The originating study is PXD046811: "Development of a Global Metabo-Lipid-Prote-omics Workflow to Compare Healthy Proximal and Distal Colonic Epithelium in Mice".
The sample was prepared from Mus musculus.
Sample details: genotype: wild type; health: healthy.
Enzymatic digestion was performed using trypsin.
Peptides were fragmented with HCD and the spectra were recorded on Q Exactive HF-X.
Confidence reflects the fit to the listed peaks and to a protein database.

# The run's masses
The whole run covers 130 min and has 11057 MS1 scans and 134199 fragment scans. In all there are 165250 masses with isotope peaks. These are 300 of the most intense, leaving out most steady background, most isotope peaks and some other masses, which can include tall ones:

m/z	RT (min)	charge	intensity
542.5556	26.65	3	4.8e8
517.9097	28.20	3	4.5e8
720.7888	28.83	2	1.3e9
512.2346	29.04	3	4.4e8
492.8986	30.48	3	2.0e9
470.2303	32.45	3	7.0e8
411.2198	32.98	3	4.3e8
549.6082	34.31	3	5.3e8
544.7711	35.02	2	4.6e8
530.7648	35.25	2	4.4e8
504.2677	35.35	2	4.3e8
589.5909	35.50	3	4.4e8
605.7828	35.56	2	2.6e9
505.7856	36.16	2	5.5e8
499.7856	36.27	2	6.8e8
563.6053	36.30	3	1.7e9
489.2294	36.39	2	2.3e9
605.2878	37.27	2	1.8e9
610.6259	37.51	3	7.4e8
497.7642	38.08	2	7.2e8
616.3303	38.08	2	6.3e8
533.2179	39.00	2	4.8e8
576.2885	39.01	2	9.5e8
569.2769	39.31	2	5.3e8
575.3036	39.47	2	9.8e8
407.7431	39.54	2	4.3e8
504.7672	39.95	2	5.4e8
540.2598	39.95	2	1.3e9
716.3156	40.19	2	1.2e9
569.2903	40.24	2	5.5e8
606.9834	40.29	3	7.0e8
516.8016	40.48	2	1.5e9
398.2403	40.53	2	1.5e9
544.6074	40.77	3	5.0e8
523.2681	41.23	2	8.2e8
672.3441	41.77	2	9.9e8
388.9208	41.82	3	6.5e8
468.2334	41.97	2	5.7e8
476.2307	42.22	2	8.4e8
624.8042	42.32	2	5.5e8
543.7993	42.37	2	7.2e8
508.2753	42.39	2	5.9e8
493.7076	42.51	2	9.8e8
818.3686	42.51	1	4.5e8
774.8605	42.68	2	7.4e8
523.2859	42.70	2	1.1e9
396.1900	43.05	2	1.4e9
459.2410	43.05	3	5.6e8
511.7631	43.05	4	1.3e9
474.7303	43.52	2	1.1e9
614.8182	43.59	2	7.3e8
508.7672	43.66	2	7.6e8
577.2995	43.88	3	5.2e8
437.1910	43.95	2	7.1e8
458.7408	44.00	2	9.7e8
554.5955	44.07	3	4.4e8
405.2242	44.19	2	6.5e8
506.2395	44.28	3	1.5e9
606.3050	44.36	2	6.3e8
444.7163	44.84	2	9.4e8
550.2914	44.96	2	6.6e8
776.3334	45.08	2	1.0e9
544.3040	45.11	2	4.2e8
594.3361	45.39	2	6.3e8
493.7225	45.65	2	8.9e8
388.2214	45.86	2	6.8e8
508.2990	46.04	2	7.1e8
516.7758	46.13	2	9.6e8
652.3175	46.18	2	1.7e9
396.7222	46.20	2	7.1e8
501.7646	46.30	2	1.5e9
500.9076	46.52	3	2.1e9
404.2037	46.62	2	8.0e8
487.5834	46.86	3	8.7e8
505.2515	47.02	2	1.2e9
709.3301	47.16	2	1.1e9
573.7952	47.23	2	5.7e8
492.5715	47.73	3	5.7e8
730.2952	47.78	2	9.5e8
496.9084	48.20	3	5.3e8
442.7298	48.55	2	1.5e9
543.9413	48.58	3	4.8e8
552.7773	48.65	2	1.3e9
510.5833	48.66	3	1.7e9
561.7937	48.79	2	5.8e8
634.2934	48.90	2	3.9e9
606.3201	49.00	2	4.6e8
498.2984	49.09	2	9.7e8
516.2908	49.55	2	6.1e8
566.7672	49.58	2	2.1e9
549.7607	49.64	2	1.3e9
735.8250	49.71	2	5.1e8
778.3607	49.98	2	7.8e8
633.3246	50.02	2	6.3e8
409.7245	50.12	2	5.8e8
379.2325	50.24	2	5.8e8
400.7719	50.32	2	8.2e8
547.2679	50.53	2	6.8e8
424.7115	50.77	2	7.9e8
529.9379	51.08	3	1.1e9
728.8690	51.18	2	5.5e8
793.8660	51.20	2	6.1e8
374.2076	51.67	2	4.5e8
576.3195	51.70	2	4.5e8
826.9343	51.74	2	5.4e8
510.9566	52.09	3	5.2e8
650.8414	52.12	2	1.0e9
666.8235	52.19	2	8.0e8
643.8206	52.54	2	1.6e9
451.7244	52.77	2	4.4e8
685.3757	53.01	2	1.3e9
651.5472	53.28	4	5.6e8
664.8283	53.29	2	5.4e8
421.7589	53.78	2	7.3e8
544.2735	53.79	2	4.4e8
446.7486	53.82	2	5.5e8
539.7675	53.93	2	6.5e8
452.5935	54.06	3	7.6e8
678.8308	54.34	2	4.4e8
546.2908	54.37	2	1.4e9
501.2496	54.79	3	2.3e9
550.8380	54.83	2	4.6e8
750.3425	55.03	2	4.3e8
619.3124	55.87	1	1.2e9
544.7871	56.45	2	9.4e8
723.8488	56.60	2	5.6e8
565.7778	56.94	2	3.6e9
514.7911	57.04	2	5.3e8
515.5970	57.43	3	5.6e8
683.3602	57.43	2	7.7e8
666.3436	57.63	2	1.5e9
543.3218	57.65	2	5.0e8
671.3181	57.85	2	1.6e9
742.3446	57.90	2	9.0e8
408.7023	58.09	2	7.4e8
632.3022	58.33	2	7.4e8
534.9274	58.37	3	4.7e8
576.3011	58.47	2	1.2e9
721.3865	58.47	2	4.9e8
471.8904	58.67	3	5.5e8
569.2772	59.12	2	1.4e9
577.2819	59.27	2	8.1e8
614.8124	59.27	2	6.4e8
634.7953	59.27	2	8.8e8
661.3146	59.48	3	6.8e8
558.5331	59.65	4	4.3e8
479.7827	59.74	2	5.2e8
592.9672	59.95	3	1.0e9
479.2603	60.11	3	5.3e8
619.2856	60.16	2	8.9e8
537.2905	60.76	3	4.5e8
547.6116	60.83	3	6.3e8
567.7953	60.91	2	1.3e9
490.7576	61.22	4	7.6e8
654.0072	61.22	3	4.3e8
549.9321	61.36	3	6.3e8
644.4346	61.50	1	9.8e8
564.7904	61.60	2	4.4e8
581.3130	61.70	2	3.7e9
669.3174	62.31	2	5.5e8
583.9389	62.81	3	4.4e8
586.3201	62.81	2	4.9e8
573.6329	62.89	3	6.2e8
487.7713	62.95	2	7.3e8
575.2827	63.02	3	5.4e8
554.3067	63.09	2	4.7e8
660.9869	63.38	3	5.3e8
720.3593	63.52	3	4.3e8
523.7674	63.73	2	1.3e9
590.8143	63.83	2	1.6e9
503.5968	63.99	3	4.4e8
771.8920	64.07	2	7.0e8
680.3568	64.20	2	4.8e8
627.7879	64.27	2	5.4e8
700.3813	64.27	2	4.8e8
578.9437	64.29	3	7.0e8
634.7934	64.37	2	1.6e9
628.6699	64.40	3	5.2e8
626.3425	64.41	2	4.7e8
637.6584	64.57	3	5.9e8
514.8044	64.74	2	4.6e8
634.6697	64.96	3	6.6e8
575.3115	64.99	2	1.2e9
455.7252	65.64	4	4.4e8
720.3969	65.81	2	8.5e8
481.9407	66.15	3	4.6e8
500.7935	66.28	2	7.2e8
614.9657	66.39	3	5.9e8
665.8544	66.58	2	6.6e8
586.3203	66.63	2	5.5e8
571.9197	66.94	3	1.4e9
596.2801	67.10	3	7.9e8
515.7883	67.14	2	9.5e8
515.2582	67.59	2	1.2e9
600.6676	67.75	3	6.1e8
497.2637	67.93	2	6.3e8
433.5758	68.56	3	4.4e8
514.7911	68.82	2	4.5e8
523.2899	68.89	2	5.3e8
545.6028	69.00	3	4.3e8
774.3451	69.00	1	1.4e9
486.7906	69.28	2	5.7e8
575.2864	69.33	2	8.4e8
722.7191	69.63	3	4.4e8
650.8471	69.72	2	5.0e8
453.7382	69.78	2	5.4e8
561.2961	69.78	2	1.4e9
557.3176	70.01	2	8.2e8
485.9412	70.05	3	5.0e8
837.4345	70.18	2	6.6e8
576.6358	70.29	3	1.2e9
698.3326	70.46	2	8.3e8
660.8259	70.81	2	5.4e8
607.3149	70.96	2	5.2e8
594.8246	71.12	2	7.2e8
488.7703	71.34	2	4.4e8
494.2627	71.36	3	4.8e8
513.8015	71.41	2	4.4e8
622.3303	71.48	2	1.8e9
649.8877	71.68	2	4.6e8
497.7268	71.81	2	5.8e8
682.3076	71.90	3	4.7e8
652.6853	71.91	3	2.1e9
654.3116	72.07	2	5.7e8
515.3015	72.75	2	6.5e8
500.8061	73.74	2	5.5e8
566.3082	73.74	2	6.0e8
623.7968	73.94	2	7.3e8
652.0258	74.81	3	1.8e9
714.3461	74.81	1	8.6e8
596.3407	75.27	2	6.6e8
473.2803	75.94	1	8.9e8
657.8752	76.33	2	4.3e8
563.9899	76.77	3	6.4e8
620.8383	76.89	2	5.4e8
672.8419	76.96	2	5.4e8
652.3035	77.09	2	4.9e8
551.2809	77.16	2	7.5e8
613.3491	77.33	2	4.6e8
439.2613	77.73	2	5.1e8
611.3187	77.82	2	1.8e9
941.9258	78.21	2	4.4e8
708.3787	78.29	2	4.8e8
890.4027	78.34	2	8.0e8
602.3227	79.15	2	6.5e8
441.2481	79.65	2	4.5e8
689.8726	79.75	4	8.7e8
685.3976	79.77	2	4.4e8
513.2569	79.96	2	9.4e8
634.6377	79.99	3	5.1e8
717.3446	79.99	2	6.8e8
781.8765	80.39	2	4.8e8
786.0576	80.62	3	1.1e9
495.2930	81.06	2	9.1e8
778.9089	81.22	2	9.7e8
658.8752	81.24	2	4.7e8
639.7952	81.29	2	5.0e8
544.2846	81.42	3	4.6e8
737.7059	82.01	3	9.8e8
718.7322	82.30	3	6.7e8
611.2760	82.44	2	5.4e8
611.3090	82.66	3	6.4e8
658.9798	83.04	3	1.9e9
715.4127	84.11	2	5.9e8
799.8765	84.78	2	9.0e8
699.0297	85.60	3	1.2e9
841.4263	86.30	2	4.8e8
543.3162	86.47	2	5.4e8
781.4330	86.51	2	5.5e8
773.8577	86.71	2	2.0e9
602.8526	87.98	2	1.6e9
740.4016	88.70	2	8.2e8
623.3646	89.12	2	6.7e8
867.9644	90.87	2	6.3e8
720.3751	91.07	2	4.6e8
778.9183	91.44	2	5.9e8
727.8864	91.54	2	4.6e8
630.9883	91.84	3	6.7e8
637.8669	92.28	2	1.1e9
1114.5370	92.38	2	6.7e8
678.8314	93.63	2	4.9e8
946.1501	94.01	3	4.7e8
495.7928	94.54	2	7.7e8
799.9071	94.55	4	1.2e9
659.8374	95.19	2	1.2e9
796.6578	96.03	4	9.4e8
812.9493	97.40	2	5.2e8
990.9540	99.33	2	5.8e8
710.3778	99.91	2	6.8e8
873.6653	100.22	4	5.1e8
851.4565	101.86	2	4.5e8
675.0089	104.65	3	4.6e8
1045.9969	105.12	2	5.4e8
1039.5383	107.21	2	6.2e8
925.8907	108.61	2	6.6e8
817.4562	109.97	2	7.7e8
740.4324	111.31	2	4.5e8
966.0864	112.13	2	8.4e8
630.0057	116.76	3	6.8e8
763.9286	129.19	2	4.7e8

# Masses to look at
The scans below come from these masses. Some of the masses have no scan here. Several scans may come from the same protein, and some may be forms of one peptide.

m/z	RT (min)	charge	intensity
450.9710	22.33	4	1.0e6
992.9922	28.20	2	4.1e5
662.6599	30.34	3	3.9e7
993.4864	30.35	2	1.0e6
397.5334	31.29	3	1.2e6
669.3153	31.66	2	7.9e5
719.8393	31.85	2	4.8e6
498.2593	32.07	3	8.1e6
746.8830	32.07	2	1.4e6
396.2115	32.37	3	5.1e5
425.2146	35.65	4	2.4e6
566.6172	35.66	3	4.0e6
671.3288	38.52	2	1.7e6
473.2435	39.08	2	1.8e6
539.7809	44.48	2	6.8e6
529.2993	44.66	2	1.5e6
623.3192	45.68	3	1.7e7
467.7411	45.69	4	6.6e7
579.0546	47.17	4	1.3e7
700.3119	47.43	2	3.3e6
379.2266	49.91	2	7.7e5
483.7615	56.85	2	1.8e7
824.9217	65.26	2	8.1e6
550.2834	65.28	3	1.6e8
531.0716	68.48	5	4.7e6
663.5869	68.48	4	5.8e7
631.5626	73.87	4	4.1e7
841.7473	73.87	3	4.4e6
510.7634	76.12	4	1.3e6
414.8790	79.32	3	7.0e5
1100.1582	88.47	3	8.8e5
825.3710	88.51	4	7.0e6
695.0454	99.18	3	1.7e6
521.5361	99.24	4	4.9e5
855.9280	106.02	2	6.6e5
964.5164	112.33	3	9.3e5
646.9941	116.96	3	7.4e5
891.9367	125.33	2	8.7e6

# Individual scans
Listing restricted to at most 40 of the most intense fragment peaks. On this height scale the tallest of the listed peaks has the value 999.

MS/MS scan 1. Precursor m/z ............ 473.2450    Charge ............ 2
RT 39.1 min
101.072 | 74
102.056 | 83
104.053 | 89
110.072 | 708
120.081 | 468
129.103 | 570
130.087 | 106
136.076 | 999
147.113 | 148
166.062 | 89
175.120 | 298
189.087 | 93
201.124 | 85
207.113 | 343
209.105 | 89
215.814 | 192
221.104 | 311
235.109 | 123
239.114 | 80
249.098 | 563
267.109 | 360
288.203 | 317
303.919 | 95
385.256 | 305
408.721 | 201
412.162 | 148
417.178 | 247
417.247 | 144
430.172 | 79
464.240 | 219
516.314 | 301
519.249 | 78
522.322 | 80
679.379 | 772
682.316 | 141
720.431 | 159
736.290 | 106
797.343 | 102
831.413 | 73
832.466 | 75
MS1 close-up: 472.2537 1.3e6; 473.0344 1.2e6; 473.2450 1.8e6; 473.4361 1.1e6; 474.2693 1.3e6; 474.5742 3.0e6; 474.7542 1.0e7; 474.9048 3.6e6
Plausible peptides: {"EHYVELR": 0.99}
What each peak is:
136.076	Y immonium
679.379	y5
110.072	H immonium
249.098	b2-H2O
267.109	b2
288.203	y2
516.314	y4
175.120	y1
464.240	precursor-H2O²⁺
408.721	y6²⁺
412.162	b3-H2O
417.247	y3
102.056	a1
239.114	a2
430.172	b3

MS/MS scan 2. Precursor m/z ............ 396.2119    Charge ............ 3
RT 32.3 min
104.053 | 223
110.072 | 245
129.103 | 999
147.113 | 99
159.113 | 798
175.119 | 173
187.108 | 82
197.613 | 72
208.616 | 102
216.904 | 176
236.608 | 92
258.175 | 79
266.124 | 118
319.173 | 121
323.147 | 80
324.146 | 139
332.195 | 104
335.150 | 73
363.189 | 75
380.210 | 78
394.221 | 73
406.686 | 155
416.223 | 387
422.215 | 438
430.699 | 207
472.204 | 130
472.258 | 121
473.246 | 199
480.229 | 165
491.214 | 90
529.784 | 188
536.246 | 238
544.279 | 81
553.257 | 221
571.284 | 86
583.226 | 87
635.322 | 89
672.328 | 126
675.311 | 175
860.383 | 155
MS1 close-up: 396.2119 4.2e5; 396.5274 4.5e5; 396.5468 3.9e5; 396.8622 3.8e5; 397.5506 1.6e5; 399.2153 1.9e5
Plausible peptides: {"VKVGMTVHC(+57.02)R": 0.99}
What each peak is:
110.072	H immonium
104.053	M immonium
430.699	y7²⁺
175.119	y1
480.229	y8²⁺
860.383	y7
472.204	y3
672.328	y5
236.608	y3²⁺
571.284	y4
544.279	y9²⁺
363.189	y9³⁺
335.150	y2

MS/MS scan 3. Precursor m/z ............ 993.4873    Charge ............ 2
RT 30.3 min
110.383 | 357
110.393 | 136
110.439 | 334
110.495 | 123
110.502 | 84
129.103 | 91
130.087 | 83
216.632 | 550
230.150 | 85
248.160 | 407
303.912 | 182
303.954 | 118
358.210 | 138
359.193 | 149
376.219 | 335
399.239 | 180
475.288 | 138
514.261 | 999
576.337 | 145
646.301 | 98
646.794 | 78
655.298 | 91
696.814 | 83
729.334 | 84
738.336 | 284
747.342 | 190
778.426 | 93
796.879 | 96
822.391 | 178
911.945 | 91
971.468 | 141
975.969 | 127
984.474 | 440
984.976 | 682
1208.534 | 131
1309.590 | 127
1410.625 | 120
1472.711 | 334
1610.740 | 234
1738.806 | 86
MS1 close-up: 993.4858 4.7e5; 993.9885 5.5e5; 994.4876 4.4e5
Plausible peptides: {"RLEN(+0.98)GSSSSSTTTTTVQTK": 0.90}
What each peak is:
514.261	b4
984.976	precursor-NH3²⁺
984.474	precursor-H2O²⁺
248.160	y2
376.219	y3
1472.711	y15
1610.740	b16
747.342	b15-H2O²⁺
399.239	b3
359.193	y3-NH3
576.337	y5
358.210	y3-H2O
475.288	y4
1208.534	b12
1309.590	b13
1410.625	b14
646.301	b13-H2O²⁺
796.879	b16-H2O²⁺
778.426	y7
655.298	b13²⁺
129.103	y1-H2O
1738.806	b17
230.150	y2-H2O
130.087	y1-NH3
696.814	b14-H2O²⁺
646.794	b13-NH3²⁺

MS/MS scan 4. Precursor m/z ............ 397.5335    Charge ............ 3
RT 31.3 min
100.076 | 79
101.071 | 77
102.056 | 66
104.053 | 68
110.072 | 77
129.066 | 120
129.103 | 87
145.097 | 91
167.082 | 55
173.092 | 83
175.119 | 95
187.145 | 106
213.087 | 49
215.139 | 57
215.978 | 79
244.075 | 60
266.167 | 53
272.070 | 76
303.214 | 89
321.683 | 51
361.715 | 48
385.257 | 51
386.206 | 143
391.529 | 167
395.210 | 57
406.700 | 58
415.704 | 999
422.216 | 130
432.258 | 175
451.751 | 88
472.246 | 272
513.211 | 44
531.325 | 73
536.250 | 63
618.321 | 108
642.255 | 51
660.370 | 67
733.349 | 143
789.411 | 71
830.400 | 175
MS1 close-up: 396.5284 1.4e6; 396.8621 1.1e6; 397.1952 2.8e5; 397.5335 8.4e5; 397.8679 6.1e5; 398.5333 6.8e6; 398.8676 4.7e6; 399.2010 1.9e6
Plausible peptides: {"QC(+57.02)IEEVEKR": 0.99}
What each peak is:
432.258	y3
391.529	precursor-H2O³⁺
386.206	y6-H2O²⁺
175.119	y1
303.214	y2
451.751	y7²⁺
101.071	a1
272.070	b2-NH3
531.325	y4
789.411	y6
660.370	y5
102.056	E immonium
395.210	y6²⁺
266.167	y4²⁺
642.255	b5-H2O
321.683	y5-H2O²⁺
513.211	b4-H2O

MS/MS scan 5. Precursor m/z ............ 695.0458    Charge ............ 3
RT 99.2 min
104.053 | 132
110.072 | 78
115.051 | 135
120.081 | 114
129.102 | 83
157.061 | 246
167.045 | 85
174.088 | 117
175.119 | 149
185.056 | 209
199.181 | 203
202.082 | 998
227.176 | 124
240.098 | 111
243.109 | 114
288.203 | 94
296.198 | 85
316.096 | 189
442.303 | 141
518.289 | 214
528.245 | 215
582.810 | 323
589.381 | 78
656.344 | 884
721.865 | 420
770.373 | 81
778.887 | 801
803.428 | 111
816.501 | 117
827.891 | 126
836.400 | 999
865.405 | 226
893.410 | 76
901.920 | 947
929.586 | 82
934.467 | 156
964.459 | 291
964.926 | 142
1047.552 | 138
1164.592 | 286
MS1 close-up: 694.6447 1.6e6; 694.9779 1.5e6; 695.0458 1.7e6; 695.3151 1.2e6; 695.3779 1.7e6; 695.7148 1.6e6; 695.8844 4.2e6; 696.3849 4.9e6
Plausible peptides: {"HKPAFTEEDVLNIFPVVK": 0.90}
What each peak is:
528.245	b9²⁺
442.303	y4
816.501	y7
120.081	F immonium
129.102	y1-H2O
929.586	y8
110.072	H immonium
Probable co-eluting peptide: AGNVLMTLEGDIR [z=2] - y1 175.119, b3 243.109, y2 288.203, y7 803.428, y8 934.467, y9 1047.552

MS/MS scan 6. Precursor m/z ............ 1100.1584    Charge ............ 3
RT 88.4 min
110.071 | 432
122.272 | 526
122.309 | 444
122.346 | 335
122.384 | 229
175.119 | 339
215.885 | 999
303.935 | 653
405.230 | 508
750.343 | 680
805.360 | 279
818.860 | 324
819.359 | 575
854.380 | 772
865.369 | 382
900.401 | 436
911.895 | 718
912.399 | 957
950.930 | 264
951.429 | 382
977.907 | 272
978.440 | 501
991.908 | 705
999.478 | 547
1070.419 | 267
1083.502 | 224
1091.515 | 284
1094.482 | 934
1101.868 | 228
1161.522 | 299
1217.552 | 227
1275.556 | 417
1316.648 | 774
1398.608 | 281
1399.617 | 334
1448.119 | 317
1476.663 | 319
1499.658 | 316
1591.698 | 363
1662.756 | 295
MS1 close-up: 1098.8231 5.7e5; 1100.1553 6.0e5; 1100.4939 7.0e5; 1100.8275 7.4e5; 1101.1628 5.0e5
Plausible peptides: {"RQNFEMAFSSAETHADC(+57.02)PQLLDTEDMVR": 0.90}
What each peak is:
912.399	b16²⁺ 13C
1094.482	y19²⁺
1316.648	y11
854.380	b15²⁺
911.895	b16²⁺
991.908	b17²⁺
750.343	y6
819.359	b14²⁺ 13C
405.230	y3
900.401	y15²⁺
110.071	H immonium
951.429	y16²⁺ 13C
865.369	y7
1591.698	y13
175.119	y1
1399.617	b12 13C
818.860	b14²⁺
1476.663	y12
1499.658	b13
1662.756	y14
1398.608	b12
950.930	y16²⁺
1217.552	b21²⁺

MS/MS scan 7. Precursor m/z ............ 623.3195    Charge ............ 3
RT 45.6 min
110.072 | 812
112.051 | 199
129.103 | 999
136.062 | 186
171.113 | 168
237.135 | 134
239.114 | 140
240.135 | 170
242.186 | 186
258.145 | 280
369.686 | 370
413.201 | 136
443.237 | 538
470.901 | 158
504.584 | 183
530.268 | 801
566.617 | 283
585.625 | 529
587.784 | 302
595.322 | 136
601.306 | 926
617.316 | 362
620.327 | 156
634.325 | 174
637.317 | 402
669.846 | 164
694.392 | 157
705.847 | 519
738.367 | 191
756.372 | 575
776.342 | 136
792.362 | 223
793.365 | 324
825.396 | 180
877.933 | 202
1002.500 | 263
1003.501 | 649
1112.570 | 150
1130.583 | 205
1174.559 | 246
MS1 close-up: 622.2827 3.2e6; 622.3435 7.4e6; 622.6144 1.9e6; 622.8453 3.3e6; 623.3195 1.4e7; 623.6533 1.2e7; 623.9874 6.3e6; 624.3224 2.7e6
Plausible peptides: {"LGSVTHVTTFSHASPGNR": 0.99}
What each peak is:
601.306	y6
110.072	H immonium
530.268	y5
756.372	y14²⁺
443.237	y4
585.625	y17³⁺
705.847	y13²⁺
637.317	y12²⁺
369.686	y7²⁺
617.316	precursor-H2O³⁺
587.784	y11²⁺
566.617	y16³⁺
258.145	b3
1174.559	y11
1130.583	b11
877.933	y17²⁺
738.367	y7
825.396	y8
634.325	b12²⁺
240.135	b3-H2O
171.113	b2
669.846	b13²⁺
694.392	b7
1112.570	b11-H2O
239.114	int. TH
595.322	b6
413.201	y8²⁺
237.135	int. HV

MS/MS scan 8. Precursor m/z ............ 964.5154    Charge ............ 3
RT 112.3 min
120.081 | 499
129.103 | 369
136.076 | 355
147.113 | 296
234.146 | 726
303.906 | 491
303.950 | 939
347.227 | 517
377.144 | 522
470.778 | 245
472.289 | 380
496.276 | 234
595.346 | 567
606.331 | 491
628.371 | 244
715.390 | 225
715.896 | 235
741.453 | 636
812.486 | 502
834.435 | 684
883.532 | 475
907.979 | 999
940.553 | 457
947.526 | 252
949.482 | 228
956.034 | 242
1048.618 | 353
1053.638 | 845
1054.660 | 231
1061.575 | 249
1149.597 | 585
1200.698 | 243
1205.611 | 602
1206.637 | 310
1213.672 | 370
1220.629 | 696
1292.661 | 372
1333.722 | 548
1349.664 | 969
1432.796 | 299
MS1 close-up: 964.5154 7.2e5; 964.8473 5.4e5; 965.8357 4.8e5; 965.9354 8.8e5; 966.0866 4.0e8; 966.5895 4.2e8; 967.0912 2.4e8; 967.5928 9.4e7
Plausible peptides: {"KLVSEAIAAGIFNDLGSGSNIDLC(+57.02)VISK": 0.99}
What each peak is:
1349.664	y13
1053.638	b11
234.146	y2
834.435	y7
741.453	b7
1205.611	y11
377.144	int. FND
347.227	y3
812.486	b8
120.081	F immonium
606.331	y5
883.532	b9
940.553	b10
1292.661	y12
129.103	y1-H2O
147.113	y1
947.526	y8
1061.575	y9
470.778	b10²⁺
628.371	b6
1200.698	b12
715.896	b14²⁺ 13C
715.390	b14²⁺

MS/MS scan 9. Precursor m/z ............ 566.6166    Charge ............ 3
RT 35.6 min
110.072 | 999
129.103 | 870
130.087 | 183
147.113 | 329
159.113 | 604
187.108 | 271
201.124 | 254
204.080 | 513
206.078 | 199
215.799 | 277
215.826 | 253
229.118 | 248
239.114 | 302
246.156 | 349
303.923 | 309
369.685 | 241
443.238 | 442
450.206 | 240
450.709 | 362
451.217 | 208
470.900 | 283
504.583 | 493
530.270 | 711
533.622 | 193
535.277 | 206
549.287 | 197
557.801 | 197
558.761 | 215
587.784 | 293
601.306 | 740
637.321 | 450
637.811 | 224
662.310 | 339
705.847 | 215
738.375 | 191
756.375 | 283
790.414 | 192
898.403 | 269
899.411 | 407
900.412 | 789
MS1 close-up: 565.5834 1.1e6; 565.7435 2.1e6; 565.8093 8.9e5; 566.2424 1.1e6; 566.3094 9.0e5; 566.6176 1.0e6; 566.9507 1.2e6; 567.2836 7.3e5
Against scan 7, this peptide measures about 170.11 Da lighter. Recurring here: scan 7's y5, y6, y7, y7²⁺, y11²⁺, y12²⁺, y13²⁺ and y14²⁺.
Plausible peptides: {"SVTHVTTFSHASPGNR": 0.99}
What each peak is:
110.072	H immonium
601.306	y6
530.270	y5
159.113	a2
504.583	y14³⁺
637.321	y12²⁺
443.238	y4
587.784	y11²⁺
756.375	y14²⁺
470.900	y13³⁺
187.108	b2
369.685	y7²⁺
705.847	y13²⁺
738.375	y7

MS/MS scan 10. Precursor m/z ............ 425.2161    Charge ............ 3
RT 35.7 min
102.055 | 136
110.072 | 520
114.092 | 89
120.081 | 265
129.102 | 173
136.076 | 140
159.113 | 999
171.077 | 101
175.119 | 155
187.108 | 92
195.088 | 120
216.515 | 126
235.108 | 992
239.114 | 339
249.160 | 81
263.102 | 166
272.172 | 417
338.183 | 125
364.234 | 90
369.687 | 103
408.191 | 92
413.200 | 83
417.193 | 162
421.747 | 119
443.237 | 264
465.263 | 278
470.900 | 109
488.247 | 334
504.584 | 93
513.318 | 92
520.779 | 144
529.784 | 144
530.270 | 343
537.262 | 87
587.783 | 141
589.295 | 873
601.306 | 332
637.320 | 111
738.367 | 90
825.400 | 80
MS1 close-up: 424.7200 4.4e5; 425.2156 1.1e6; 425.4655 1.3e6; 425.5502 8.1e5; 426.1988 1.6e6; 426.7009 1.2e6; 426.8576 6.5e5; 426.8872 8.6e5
Against scan 9, this peptide measures about 424.20 Da lighter. The two peak together, so the shorter may have broken off the longer in the ion source. The peaks in common include that scan's y4, y5, y6, y7, y7²⁺ and y11²⁺.
Plausible peptides: {"VTTFSHASPGNR": 0.99}
What each peak is:
110.072	H immonium
530.270	y5
601.306	y6
120.081	F immonium
443.237	y4
175.119	y1
587.783	y11²⁺
637.320	precursor²⁺
369.687	y7²⁺
738.367	y7
537.262	y10²⁺
413.200	y8²⁺
825.400	y8

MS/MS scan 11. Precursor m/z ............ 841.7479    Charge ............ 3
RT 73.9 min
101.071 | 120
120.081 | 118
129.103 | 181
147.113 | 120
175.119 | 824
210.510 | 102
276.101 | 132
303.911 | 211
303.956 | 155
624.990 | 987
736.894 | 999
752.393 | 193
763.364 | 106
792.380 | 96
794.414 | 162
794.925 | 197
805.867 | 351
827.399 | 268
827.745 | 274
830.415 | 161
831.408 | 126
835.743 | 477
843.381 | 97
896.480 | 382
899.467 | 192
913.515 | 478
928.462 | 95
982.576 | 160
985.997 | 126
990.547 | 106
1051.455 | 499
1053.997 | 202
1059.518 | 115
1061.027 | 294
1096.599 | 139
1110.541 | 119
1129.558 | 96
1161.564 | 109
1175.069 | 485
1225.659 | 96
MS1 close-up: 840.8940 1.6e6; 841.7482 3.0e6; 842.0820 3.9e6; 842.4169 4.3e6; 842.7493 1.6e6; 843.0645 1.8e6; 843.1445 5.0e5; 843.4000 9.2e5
Plausible peptides: {"MGSIFDREDQTSSRPGSLAALER": 0.90}
What each peak is:
736.894	y14²⁺
175.119	y1
1051.455	b9
1175.069	b22²⁺
913.515	y9
835.743	precursor-H2O³⁺
896.480	y9-NH3
805.867	b14²⁺
1053.997	b20²⁺
794.414	y15²⁺
276.101	b3
101.071	Q immonium
1110.541	b21²⁺
120.081	F immonium
1059.518	y19-NH3²⁺
1225.659	y12-H2O
928.462	y17-NH3²⁺

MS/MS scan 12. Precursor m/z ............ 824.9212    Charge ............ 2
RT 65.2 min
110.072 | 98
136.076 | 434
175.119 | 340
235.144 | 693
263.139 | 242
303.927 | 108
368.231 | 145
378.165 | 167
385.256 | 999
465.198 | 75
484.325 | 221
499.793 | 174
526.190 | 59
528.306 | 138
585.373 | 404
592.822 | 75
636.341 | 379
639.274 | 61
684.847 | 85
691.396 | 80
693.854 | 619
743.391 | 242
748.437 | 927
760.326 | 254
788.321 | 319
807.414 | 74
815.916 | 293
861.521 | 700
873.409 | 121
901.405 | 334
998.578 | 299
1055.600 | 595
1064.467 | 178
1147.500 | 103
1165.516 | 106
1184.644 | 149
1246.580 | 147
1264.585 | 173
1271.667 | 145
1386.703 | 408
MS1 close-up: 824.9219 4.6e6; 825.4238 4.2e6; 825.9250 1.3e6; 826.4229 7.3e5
Plausible peptides: {"YVDSEGHLYTVPIR": 0.99}
What each peak is:
385.256	y3
748.437	y6
861.521	y7
235.144	a2
693.854	y12²⁺
1055.600	y9
136.076	Y immonium
1386.703	y12
585.373	y5
636.341	y11²⁺
175.119	y1
901.405	b8
788.321	b7
998.578	y8
815.916	precursor-H2O²⁺
760.326	a7
743.391	y13²⁺
263.139	b2
484.325	y4
1064.467	b9
499.793	y8²⁺
1264.585	b11
378.165	b3
1184.644	y10
1246.580	b11-H2O
1271.667	y11
368.231	y3-NH3
528.306	y9²⁺
873.409	a8
1165.516	b10
1147.500	b10-H2O
110.072	H immonium
684.847	y12-H2O²⁺
592.822	y10²⁺
465.198	b4

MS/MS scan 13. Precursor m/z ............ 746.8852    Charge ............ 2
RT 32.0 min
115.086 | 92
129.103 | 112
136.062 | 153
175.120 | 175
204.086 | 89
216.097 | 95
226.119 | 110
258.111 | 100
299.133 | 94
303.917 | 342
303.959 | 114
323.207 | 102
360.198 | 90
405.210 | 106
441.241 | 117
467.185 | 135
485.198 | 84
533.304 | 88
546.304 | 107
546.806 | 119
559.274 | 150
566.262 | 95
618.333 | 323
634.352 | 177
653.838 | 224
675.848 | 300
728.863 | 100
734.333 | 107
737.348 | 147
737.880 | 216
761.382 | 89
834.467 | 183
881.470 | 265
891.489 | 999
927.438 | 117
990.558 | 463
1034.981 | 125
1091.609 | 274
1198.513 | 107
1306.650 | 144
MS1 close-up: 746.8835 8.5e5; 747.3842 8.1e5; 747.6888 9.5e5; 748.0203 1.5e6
Plausible peptides: {"AADGSTVGTVTKTER": 0.99}
What each peak is:
891.489	y8
990.558	y9
618.333	y12²⁺
675.848	y13²⁺
1091.609	y10
737.880	precursor-H2O²⁺
834.467	y7
634.352	y5
175.120	y1
546.806	y10²⁺ 13C
546.304	y10²⁺
405.210	y3
258.111	b3
115.086	a2
533.304	y4
485.198	b6-H2O

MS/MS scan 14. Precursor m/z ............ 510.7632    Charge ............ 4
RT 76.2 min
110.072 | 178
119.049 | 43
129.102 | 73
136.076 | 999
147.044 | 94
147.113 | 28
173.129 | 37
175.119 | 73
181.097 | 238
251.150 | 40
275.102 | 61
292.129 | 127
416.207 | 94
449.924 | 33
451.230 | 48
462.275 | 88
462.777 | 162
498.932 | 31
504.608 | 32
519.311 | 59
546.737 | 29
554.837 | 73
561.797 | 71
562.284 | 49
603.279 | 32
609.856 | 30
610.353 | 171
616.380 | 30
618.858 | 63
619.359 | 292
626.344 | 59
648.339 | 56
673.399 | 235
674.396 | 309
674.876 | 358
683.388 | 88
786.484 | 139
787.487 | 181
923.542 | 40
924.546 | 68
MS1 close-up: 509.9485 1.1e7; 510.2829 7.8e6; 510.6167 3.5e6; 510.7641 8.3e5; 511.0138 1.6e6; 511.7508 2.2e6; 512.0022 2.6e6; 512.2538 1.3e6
Plausible peptides: {"C(+57.02)RVPIYEPLEMDKVYK": 0.90}
What each peak is:
136.076	Y immonium
416.207	b3
129.102	y1-H2O
561.797	y9²⁺
626.344	b5
147.113	y1
Probable co-eluting peptide: YQEALHLGSQLLR [z=3] - y1 175.119, b2 292.129, y5 616.380, y6 673.399, y7 786.484, y8 923.542

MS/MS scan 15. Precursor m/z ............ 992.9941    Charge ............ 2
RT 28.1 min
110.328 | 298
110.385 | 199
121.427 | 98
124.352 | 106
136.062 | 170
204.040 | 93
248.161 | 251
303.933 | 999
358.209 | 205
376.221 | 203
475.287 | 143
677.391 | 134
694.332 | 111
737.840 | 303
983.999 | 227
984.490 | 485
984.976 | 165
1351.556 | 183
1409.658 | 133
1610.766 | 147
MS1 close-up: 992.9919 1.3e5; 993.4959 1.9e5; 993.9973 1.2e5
Against scan 3, the neutral mass is about 0.99 Da lighter. The peaks in common include that scan's y2, y3 and y4. Shifted by that mass: scan 3's b14 to 1409.658.
Plausible peptides: {"RLENGSSSSSTTTTTVQTK": 0.90}
What each peak is:
984.490	precursor-NH3²⁺
248.161	y2
983.999	precursor-H2O²⁺
358.209	y3-H2O
376.221	y3
475.287	y4
677.391	y6
1409.658	b14

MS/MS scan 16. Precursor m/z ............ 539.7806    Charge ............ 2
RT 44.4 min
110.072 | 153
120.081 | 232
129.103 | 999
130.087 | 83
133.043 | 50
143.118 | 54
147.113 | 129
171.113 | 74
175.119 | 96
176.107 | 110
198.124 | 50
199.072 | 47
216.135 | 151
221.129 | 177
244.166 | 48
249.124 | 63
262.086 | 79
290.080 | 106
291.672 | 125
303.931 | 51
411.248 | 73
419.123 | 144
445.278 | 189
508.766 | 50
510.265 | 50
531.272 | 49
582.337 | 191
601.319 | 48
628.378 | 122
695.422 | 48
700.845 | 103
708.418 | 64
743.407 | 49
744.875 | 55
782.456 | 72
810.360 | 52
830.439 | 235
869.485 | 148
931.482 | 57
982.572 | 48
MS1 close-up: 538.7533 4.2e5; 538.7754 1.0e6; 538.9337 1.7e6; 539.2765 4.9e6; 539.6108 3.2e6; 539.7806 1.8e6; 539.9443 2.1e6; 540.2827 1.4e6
Plausible peptides: {"FTSDSPVVAR": 0.99}
What each peak is:
830.439	y8
120.081	F immonium
221.129	a2
628.378	y6
175.119	y1
249.124	b2
931.482	y9
743.407	y7
531.272	precursor-NH3²⁺
Probable co-eluting peptide: SKC(+57.02)EELSSLHGQLK [z=3] - y1 147.113, b2 216.135, y4 445.278, y5 582.337, y6 695.422, y7 782.456, y8 869.485, y9 982.572

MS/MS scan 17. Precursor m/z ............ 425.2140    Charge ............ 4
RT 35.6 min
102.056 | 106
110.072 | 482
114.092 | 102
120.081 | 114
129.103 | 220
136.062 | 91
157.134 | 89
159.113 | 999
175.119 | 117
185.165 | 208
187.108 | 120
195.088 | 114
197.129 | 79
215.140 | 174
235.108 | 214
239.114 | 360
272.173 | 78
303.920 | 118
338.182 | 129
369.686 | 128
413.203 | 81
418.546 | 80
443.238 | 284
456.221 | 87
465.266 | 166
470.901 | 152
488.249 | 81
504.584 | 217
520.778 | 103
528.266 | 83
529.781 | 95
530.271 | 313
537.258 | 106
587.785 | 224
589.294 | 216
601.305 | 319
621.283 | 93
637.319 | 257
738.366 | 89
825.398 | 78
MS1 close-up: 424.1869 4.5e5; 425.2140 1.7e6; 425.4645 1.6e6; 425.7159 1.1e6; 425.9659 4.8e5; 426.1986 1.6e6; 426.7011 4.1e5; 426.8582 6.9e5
The same neutral mass as scan 9, in a different charge state and at about the same time. Recurring here: scan 9's y5, y6, y7, y7²⁺, y11²⁺, y12²⁺, y13³⁺ and y14³⁺.
Plausible peptides: {"SVTHVTTFSHASPGNR": 0.99}
What each peak is:
159.113	a2
110.072	H immonium
239.114	int. TH
601.305	y6
530.271	y5
443.238	y4
637.319	y12²⁺
587.785	y11²⁺
504.584	y14³⁺
235.108	int. FS
470.901	y13³⁺
338.182	int. VTH
369.686	y7²⁺
187.108	b2
175.119	y1
120.081	F immonium
537.258	y10²⁺
738.366	y7
413.203	y8²⁺
825.398	y8

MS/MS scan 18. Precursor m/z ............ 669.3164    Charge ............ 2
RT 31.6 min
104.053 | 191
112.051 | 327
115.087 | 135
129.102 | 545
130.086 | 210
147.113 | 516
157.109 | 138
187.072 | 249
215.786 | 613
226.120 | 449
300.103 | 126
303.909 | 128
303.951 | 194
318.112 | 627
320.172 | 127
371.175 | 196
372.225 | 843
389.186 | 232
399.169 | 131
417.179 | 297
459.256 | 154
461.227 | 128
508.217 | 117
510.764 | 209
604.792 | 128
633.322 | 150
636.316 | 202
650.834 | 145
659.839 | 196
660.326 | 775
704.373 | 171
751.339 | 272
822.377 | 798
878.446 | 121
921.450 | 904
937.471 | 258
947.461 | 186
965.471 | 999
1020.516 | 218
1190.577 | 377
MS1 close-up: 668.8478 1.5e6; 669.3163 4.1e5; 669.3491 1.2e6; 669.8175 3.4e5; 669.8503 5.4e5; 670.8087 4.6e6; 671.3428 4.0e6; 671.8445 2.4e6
Plausible peptides: {"EGMVVADKNC(+57.02)SK": 0.99}
What each peak is:
921.450	y8
822.377	y7
318.112	b3
129.102	y1-H2O
147.113	y1
1190.577	y11-H2O
417.179	b4
751.339	y6
187.072	b2
389.186	a4
1020.516	y9
130.086	y1-NH3
510.764	y9²⁺
636.316	y5
104.053	M immonium
399.169	b4-H2O
604.792	y11²⁺
461.227	y8²⁺
300.103	b3-H2O
508.217	y4

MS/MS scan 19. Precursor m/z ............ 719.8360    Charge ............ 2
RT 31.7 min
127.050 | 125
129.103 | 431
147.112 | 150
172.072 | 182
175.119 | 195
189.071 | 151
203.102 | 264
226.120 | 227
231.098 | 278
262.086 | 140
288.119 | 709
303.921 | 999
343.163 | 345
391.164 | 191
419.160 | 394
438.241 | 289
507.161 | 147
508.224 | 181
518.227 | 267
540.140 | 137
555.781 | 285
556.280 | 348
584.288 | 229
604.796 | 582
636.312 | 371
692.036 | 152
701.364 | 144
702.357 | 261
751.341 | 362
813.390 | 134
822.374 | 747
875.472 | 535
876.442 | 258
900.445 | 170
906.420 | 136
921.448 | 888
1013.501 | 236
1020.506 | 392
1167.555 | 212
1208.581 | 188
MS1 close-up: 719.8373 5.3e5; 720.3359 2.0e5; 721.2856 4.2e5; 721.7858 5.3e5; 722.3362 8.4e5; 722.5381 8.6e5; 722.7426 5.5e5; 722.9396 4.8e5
Compared with scan 18, this peptide measures about 101.04 Da heavier. Shared peaks include scan 18's y1, y4, y5, y6, y7, y8, y9 and y11²⁺. Shifted by that mass: scan 18's b2 to 288.119 (b3 here), b3 to 419.160 (b4 here), b4 to 518.227 (b5 here).
Plausible peptides: {"TEGMVVADKNC(+57.02)SK": 0.99}
What each peak is:
921.448	y8
822.374	y7
288.119	b3
604.796	y11²⁺
129.103	y1-H2O
419.160	b4
1020.506	y9
636.312	y5
751.341	y6
231.098	b2
518.227	b5
203.102	a2
391.164	a4
1208.581	y11
508.224	y4
189.071	int. GM
147.112	y1

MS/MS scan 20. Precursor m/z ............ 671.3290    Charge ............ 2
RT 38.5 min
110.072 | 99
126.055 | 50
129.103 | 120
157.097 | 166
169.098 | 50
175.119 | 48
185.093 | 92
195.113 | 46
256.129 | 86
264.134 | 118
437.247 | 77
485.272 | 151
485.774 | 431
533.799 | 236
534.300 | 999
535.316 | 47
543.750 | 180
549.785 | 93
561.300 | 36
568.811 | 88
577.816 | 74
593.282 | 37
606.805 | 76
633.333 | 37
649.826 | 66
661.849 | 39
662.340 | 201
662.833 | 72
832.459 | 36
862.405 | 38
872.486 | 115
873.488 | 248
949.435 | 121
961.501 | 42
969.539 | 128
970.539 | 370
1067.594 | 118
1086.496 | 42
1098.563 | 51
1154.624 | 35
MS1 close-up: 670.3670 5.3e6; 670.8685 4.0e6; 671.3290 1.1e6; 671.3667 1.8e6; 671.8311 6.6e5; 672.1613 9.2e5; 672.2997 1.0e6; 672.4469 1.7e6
Plausible peptides: {"(+43.01)-LVHSNDGTQTAR": 0.85}
What each peak is:
543.750	y10²⁺
157.097	b1
949.435	y9
129.103	a1
110.072	H immonium
175.119	y1
1086.496	y10
862.405	y8
593.282	y11²⁺
633.333	y6

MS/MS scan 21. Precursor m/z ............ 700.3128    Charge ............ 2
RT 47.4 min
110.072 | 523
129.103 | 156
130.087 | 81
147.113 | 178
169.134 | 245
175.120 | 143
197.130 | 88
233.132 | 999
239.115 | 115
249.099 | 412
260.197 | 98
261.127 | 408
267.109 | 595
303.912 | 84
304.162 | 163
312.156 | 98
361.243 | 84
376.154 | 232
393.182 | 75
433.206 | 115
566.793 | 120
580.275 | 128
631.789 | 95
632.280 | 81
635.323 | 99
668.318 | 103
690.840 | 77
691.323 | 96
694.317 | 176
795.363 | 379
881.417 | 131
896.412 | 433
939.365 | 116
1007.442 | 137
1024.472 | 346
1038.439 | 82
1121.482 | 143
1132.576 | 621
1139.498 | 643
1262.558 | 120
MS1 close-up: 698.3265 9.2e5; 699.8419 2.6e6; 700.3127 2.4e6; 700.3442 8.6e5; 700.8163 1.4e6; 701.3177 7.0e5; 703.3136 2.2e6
Plausible peptides: {"M(+15.99)LDQTTNFEER": 0.99}
What each peak is:
233.132	a2
1139.498	y9
896.412	y7
261.127	b2
795.363	y6
1024.472	y8
376.154	b3
694.317	y5
304.162	y2
175.120	y1
1121.482	y9-H2O
1007.442	y8-NH3
580.275	y4
433.206	y3
668.318	precursor-CH4SO²⁺
312.156	b3-CH4SO
197.130	b2-CH4SO

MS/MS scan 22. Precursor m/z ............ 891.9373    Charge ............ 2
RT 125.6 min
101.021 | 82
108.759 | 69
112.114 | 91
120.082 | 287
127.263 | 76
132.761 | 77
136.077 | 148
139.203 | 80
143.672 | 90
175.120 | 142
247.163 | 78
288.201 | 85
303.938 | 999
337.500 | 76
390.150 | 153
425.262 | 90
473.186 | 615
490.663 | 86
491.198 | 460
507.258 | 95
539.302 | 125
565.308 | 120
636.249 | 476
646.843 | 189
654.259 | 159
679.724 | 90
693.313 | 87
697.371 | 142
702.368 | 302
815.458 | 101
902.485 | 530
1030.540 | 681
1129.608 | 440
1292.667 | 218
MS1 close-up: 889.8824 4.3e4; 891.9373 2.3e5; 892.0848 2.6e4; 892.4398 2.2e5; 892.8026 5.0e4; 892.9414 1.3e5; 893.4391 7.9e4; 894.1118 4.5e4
Plausible peptides: {"C(+39.99)VFTYVQSLYNHLR": 0.70}
What each peak is:
1030.540	y8
473.186	b4-H2O
902.485	y7
636.249	b5-H2O
491.198	b4
1129.608	y9
702.368	y5
120.082	F immonium
1292.667	y10
646.843	y10²⁺
654.259	b5
390.150	b3
136.077	Y immonium
175.120	y1
697.371	y11²⁺
539.302	y4
565.308	y9²⁺
815.458	y6
507.258	y8-NH3²⁺
425.262	y3
288.201	y2

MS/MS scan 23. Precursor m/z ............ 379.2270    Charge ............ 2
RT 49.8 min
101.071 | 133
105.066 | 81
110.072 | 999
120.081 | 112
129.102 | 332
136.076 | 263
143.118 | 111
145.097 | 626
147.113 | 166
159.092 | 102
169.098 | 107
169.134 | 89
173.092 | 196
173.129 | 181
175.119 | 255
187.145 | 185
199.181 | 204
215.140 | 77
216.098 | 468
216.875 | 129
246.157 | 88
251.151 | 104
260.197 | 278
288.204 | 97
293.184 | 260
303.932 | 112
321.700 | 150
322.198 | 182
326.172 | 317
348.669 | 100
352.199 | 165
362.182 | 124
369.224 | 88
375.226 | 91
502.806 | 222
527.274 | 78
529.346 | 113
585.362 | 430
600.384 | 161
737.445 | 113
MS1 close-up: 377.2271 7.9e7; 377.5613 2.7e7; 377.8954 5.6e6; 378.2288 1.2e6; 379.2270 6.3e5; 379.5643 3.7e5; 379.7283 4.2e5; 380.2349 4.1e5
Plausible peptides: {"TAPLDLK": 0.90}
What each peak is:
145.097	a2
585.362	y5
129.102	y1-H2O
326.172	int. PLD
260.197	y2
293.184	y5²⁺
173.092	b2
147.113	y1
375.226	y3

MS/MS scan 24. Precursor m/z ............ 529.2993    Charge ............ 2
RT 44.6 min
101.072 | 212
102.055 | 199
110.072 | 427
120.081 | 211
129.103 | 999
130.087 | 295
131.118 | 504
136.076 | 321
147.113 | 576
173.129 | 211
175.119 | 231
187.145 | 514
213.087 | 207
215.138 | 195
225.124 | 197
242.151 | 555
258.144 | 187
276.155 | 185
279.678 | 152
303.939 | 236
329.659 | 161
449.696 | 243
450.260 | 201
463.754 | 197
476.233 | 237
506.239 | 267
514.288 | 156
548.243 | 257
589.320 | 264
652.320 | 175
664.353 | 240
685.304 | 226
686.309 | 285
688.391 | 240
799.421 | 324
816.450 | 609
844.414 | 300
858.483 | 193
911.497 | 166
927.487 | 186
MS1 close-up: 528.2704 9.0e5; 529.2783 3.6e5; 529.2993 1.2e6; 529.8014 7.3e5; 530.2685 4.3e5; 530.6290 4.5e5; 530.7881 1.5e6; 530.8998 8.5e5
Plausible peptides: {"LQQVLAEEK": 0.99}
What each peak is:
129.103	y1-H2O
816.450	y7
147.113	y1
242.151	b2
799.421	y7-NH3
130.087	y1-NH3
589.320	y5
688.391	y6
476.233	y4
101.072	Q immonium
102.055	E immonium
225.124	b2-NH3
463.754	y8-H2O²⁺
258.144	y2-H2O
927.487	y8-NH3
276.155	y2
911.497	b8

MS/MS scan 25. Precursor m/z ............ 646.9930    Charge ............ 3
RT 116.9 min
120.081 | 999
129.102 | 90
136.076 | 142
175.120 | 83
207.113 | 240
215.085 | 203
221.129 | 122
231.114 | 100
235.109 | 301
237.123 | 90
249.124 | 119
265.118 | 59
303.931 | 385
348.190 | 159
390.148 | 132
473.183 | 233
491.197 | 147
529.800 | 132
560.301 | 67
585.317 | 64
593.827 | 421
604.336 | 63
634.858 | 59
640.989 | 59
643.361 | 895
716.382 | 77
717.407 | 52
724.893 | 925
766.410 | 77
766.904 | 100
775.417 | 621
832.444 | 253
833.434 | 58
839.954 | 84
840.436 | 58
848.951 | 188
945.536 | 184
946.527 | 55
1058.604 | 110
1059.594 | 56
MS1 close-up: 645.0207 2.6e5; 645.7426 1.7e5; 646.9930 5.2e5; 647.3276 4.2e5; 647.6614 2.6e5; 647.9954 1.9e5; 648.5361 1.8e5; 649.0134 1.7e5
Plausible peptides: {"C(+39.99)VFTYVQSLYNHLRR": 0.75}
What each peak is:
120.081	F immonium
724.893	y11²⁺
643.361	y10²⁺
775.417	y12²⁺
593.827	y9²⁺
473.183	b4-H2O
215.085	a2
848.951	y13²⁺
348.190	int. VFT
491.197	b4
136.076	Y immonium
390.148	b3
529.800	y8²⁺
221.129	int. FT-CO
249.124	int. FT
766.904	y12-NH3²⁺
231.114	int. FT-H2O
237.123	int. TY-CO
839.954	y13-H2O²⁺
175.120	y1
716.382	y11-NH3²⁺
766.410	y12-H2O²⁺
585.317	y9-NH3²⁺
640.989	precursor-H2O³⁺
265.118	int. TY
840.436	y13-NH3²⁺

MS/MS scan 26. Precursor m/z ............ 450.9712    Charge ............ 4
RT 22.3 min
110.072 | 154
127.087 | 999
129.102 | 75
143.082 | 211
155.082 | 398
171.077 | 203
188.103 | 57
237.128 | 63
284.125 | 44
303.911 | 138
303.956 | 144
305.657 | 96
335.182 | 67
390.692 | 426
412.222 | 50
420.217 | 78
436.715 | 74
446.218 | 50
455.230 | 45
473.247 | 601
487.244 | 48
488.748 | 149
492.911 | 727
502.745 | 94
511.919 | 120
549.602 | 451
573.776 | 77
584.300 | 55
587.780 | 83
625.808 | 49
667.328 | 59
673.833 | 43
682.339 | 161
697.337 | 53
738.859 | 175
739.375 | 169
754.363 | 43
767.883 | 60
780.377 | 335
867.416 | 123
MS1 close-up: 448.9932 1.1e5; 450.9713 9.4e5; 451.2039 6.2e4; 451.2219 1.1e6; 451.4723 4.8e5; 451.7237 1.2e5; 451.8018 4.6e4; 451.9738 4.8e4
Plausible peptides: {"GPP(+15.99)GP(+15.99)P(+15.99)GKDGLP(+15.99)GHP(+15.99)GQR": 0.45, "GP(+15.99)P(+15.99)GPP(+15.99)GKDGLP(+15.99)GHP(+15.99)GQR": 0.25}
What each peak is, taking the likeliest candidate:
127.087	a2
492.911	y14³⁺
473.247	y4
549.602	y16³⁺
390.692	y7²⁺
155.082	b2
780.377	y7
143.082	int. P(+15.99)G-CO
171.077	int. P(+15.99)G
738.859	y14²⁺
682.339	y13²⁺
110.072	H immonium
511.919	y15³⁺
305.657	y5²⁺
436.715	y17⁴⁺
237.128	y4²⁺
667.328	y6
584.300	int. P(+15.99)GKDGL
412.222	int. P(+15.99)P(+15.99)GK
455.230	y13³⁺
284.125	int. P(+15.99)GP(+15.99)
673.833	y13-NH3²⁺

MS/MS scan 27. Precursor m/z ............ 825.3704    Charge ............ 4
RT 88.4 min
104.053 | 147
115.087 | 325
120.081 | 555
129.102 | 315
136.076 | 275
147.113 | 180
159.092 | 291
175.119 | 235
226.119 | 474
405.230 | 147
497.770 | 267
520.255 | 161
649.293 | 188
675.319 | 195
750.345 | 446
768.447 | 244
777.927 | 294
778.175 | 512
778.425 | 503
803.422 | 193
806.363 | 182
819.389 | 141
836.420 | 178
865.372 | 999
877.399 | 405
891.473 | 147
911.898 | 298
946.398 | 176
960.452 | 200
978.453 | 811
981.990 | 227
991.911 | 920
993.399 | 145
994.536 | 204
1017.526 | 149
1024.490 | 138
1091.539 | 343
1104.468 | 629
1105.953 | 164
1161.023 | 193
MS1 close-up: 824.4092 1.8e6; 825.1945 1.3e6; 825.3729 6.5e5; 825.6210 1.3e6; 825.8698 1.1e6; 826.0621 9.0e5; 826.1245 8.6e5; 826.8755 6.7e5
The same neutral mass as scan 6, at another charge and at about the same time. Shared peaks include scan 6's b16²⁺, b17²⁺, y1, y3, y6 and y7.
Plausible peptides: {"RQNFEMAFSSAETHADC(+57.02)PQLLDTEDMVR": 0.90}
What each peak is:
865.372	y7
991.911	b17²⁺
978.453	y8
1104.468	b19²⁺
120.081	F immonium
226.119	int. PQ
750.345	y6
877.399	b7
1091.539	y9
911.898	b16²⁺
175.119	y1
960.452	y8-H2O
675.319	b5
1161.023	b20²⁺
649.293	y5
806.363	b6
520.255	y4
104.053	M immonium
405.230	y3

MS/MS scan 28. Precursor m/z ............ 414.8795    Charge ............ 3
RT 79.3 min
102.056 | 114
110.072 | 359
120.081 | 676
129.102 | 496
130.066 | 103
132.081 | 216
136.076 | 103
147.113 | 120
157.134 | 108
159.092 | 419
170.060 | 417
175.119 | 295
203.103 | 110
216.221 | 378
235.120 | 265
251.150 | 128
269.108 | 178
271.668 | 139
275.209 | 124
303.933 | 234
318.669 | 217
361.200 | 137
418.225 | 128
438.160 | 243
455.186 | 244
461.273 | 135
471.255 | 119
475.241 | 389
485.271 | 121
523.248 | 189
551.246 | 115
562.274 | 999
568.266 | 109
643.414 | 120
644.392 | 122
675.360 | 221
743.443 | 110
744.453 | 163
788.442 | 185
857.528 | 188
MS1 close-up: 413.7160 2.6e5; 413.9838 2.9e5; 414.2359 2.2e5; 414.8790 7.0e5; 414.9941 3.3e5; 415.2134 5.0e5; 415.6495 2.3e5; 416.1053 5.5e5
Plausible peptides: {"WMHLISGGWR": 0.99}
What each peak is:
562.274	y5
159.092	W immonium
475.241	y4
110.072	H immonium
175.119	y1
455.186	b3
675.360	y6
788.442	y7
361.200	y2
418.225	y3
568.266	b4

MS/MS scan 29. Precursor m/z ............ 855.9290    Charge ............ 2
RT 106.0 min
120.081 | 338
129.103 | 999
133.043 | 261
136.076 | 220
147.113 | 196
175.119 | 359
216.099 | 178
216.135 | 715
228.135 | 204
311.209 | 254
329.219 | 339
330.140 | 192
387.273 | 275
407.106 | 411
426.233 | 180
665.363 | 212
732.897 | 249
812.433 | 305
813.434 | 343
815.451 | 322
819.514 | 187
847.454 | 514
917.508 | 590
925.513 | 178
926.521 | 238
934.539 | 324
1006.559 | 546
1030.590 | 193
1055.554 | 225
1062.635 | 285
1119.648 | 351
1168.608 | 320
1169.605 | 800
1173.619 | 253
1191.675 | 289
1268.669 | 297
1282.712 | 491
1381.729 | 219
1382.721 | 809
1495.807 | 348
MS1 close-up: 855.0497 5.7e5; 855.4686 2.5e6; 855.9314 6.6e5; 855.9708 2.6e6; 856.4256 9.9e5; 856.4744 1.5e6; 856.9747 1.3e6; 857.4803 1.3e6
Plausible peptides: {"DMC(+57.02)LEKDTLGLFLR": 0.99}
What each peak is:
917.508	y8-NH3
407.106	b3
175.119	y1
120.081	F immonium
934.539	y8
1191.675	y10
1062.635	y9
133.043	C(cam) immonium
732.897	y12²⁺
819.514	y7

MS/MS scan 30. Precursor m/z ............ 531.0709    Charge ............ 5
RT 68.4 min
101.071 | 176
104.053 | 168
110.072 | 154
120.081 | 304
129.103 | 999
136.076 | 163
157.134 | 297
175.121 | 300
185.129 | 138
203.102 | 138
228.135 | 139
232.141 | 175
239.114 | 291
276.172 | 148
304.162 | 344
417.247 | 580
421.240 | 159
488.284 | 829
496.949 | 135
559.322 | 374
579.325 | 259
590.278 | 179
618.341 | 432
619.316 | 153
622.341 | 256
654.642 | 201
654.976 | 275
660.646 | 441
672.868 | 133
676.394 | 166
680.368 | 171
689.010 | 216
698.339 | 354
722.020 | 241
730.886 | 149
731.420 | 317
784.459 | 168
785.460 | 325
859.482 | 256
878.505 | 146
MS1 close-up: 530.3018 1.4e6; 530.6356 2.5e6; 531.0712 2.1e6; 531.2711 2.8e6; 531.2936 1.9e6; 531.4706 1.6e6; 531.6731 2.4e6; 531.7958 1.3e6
Plausible peptides: {"KMGSIFDREDQTSSRPGSLAALER": 0.90}
What each peak is:
488.284	y4
417.247	y3
660.646	b18³⁺
559.322	y5
698.339	b19³⁺
304.162	y2
120.081	F immonium
175.121	y1
157.134	int. LA-CO
622.341	y12²⁺
722.020	b20³⁺
590.278	b10²⁺
101.071	Q immonium
104.053	M immonium
185.129	int. LA
672.868	y13²⁺

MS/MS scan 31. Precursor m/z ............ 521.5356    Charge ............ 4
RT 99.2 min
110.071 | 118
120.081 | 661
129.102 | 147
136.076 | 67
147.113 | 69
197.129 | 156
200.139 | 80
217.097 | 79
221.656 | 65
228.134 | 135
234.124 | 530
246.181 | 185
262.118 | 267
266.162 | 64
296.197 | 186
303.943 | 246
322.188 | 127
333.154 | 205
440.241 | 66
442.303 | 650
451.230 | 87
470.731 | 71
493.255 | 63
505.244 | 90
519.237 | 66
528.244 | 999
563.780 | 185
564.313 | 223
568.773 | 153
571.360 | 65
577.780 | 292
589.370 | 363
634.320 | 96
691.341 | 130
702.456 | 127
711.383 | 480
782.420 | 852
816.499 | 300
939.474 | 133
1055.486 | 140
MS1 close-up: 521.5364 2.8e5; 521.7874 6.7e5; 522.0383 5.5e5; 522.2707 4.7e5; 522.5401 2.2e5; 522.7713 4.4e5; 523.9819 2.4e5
The same neutral mass as scan 5, at another charge and at about the same time. Recurring here: scan 5's b9²⁺, y4 and y7.
Plausible peptides: {"HKPAFTEEDVLNIFPVVK": 0.99}
What each peak is:
528.244	b9²⁺
120.081	F immonium
442.303	y4
589.370	y5
816.499	y7
577.780	b10²⁺
296.197	int. PVV
246.181	y2
197.129	int. PV
568.773	b10-H2O²⁺
129.102	y1-H2O
1055.486	b9
228.134	int. LN
691.341	b12²⁺
702.456	y6
110.071	H immonium
634.320	b11²⁺
200.139	int. LN-CO
470.731	b8²⁺
147.113	y1
519.237	b9-H2O²⁺
221.656	y4²⁺
266.162	b2
Probable co-eluting peptide: NFAFLEFR [z=2] - b2 262.118, y2 322.188, b3 333.154, y3 451.230, y4 564.313, y5 711.383, y6 782.420

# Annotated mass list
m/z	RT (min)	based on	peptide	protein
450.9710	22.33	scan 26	GPP(+15.99)GP(+15.99)P(+15.99)GKDGLP(+15.99)GHP(+15.99)GQR (only a guess)	Col5a1, if the peptide is right
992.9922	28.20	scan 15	RLENGSSSSSTTTTTVQTK	Smtn
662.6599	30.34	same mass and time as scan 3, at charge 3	RLEN(+0.98)GSSSSSTTTTTVQTK	Smtn
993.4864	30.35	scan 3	RLEN(+0.98)GSSSSSTTTTTVQTK	Smtn
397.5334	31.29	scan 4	QC(+57.02)IEEVEKR	Abr
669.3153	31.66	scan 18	EGMVVADKNC(+57.02)SK	Psmb7
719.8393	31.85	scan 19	TEGMVVADKNC(+57.02)SK	Psmb7
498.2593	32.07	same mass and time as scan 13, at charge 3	AADGSTVGTVTKTER	Smtn
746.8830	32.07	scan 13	AADGSTVGTVTKTER	Smtn
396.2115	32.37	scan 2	VKVGMTVHC(+57.02)R	Supt6h
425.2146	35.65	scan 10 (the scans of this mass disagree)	VTTFSHASPGNR	Smtn
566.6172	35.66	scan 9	SVTHVTTFSHASPGNR	Smtn
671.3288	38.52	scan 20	(+43.01)-LVHSNDGTQTAR	Smtn
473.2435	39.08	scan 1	EHYVELR	Nme3
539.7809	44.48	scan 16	FTSDSPVVAR	Smtn
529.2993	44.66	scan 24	LQQVLAEEK	Abr
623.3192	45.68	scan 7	LGSVTHVTTFSHASPGNR	Smtn
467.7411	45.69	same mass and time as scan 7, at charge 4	LGSVTHVTTFSHASPGNR	Smtn
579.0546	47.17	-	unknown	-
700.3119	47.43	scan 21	M(+15.99)LDQTTNFEER	Smtn
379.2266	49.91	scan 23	TAPLDLK	Hnmt
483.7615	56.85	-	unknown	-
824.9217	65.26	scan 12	YVDSEGHLYTVPIR	Cav1
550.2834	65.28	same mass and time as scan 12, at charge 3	YVDSEGHLYTVPIR	Cav1
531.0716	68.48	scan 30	KMGSIFDREDQTSSRPGSLAALER	Smtn
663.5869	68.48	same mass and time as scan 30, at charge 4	KMGSIFDREDQTSSRPGSLAALER	Smtn
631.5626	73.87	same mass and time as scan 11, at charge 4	MGSIFDREDQTSSRPGSLAALER	Smtn
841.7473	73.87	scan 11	MGSIFDREDQTSSRPGSLAALER	Smtn
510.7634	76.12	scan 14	C(+57.02)RVPIYEPLEMDKVYK	Nt5e
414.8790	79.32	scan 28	WMHLISGGWR	Abr
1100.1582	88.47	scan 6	RQNFEMAFSSAETHADC(+57.02)PQLLDTEDMVR	a variant or close relative of Smtn
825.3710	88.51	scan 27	RQNFEMAFSSAETHADC(+57.02)PQLLDTEDMVR	a variant or close relative of Smtn
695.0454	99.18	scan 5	HKPAFTEEDVLNIFPVVK	Cluh
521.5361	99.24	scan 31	HKPAFTEEDVLNIFPVVK	Cluh
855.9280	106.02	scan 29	DMC(+57.02)LEKDTLGLFLR	Snrnp200
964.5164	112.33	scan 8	KLVSEAIAAGIFNDLGSGSNIDLC(+57.02)VISK	Psmb7
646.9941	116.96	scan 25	C(+39.99)VFTYVQSLYNHLRR (uncertain)	Smtn (or a close relative), if the peptide is right
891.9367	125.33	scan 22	C(+39.99)VFTYVQSLYNHLR (uncertain)	Smtn (or a close relative), if the peptide is right

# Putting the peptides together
- Scans 3, 6, 7, 9, 10, 11, 13, 15, 16, 17, 20, 21, 27 and 30: 11 peptides of Smoothelin (Smtn, Q921U8) or of its close relatives. Scans 22 and 25 may belong here too.
- Scans 8, 18 and 19: 3 peptides of Proteasome subunit beta type-7 (Psmb7, P70195). These scans cover residues 64-76 and 196-223 of its 277 residues.
- Scans 24 and 28: 2 peptides of Active breakpoint cluster region-related protein (Abr, A0A571BG95). These scans cover residues 45-53 and 269-278 of its 1185 residues.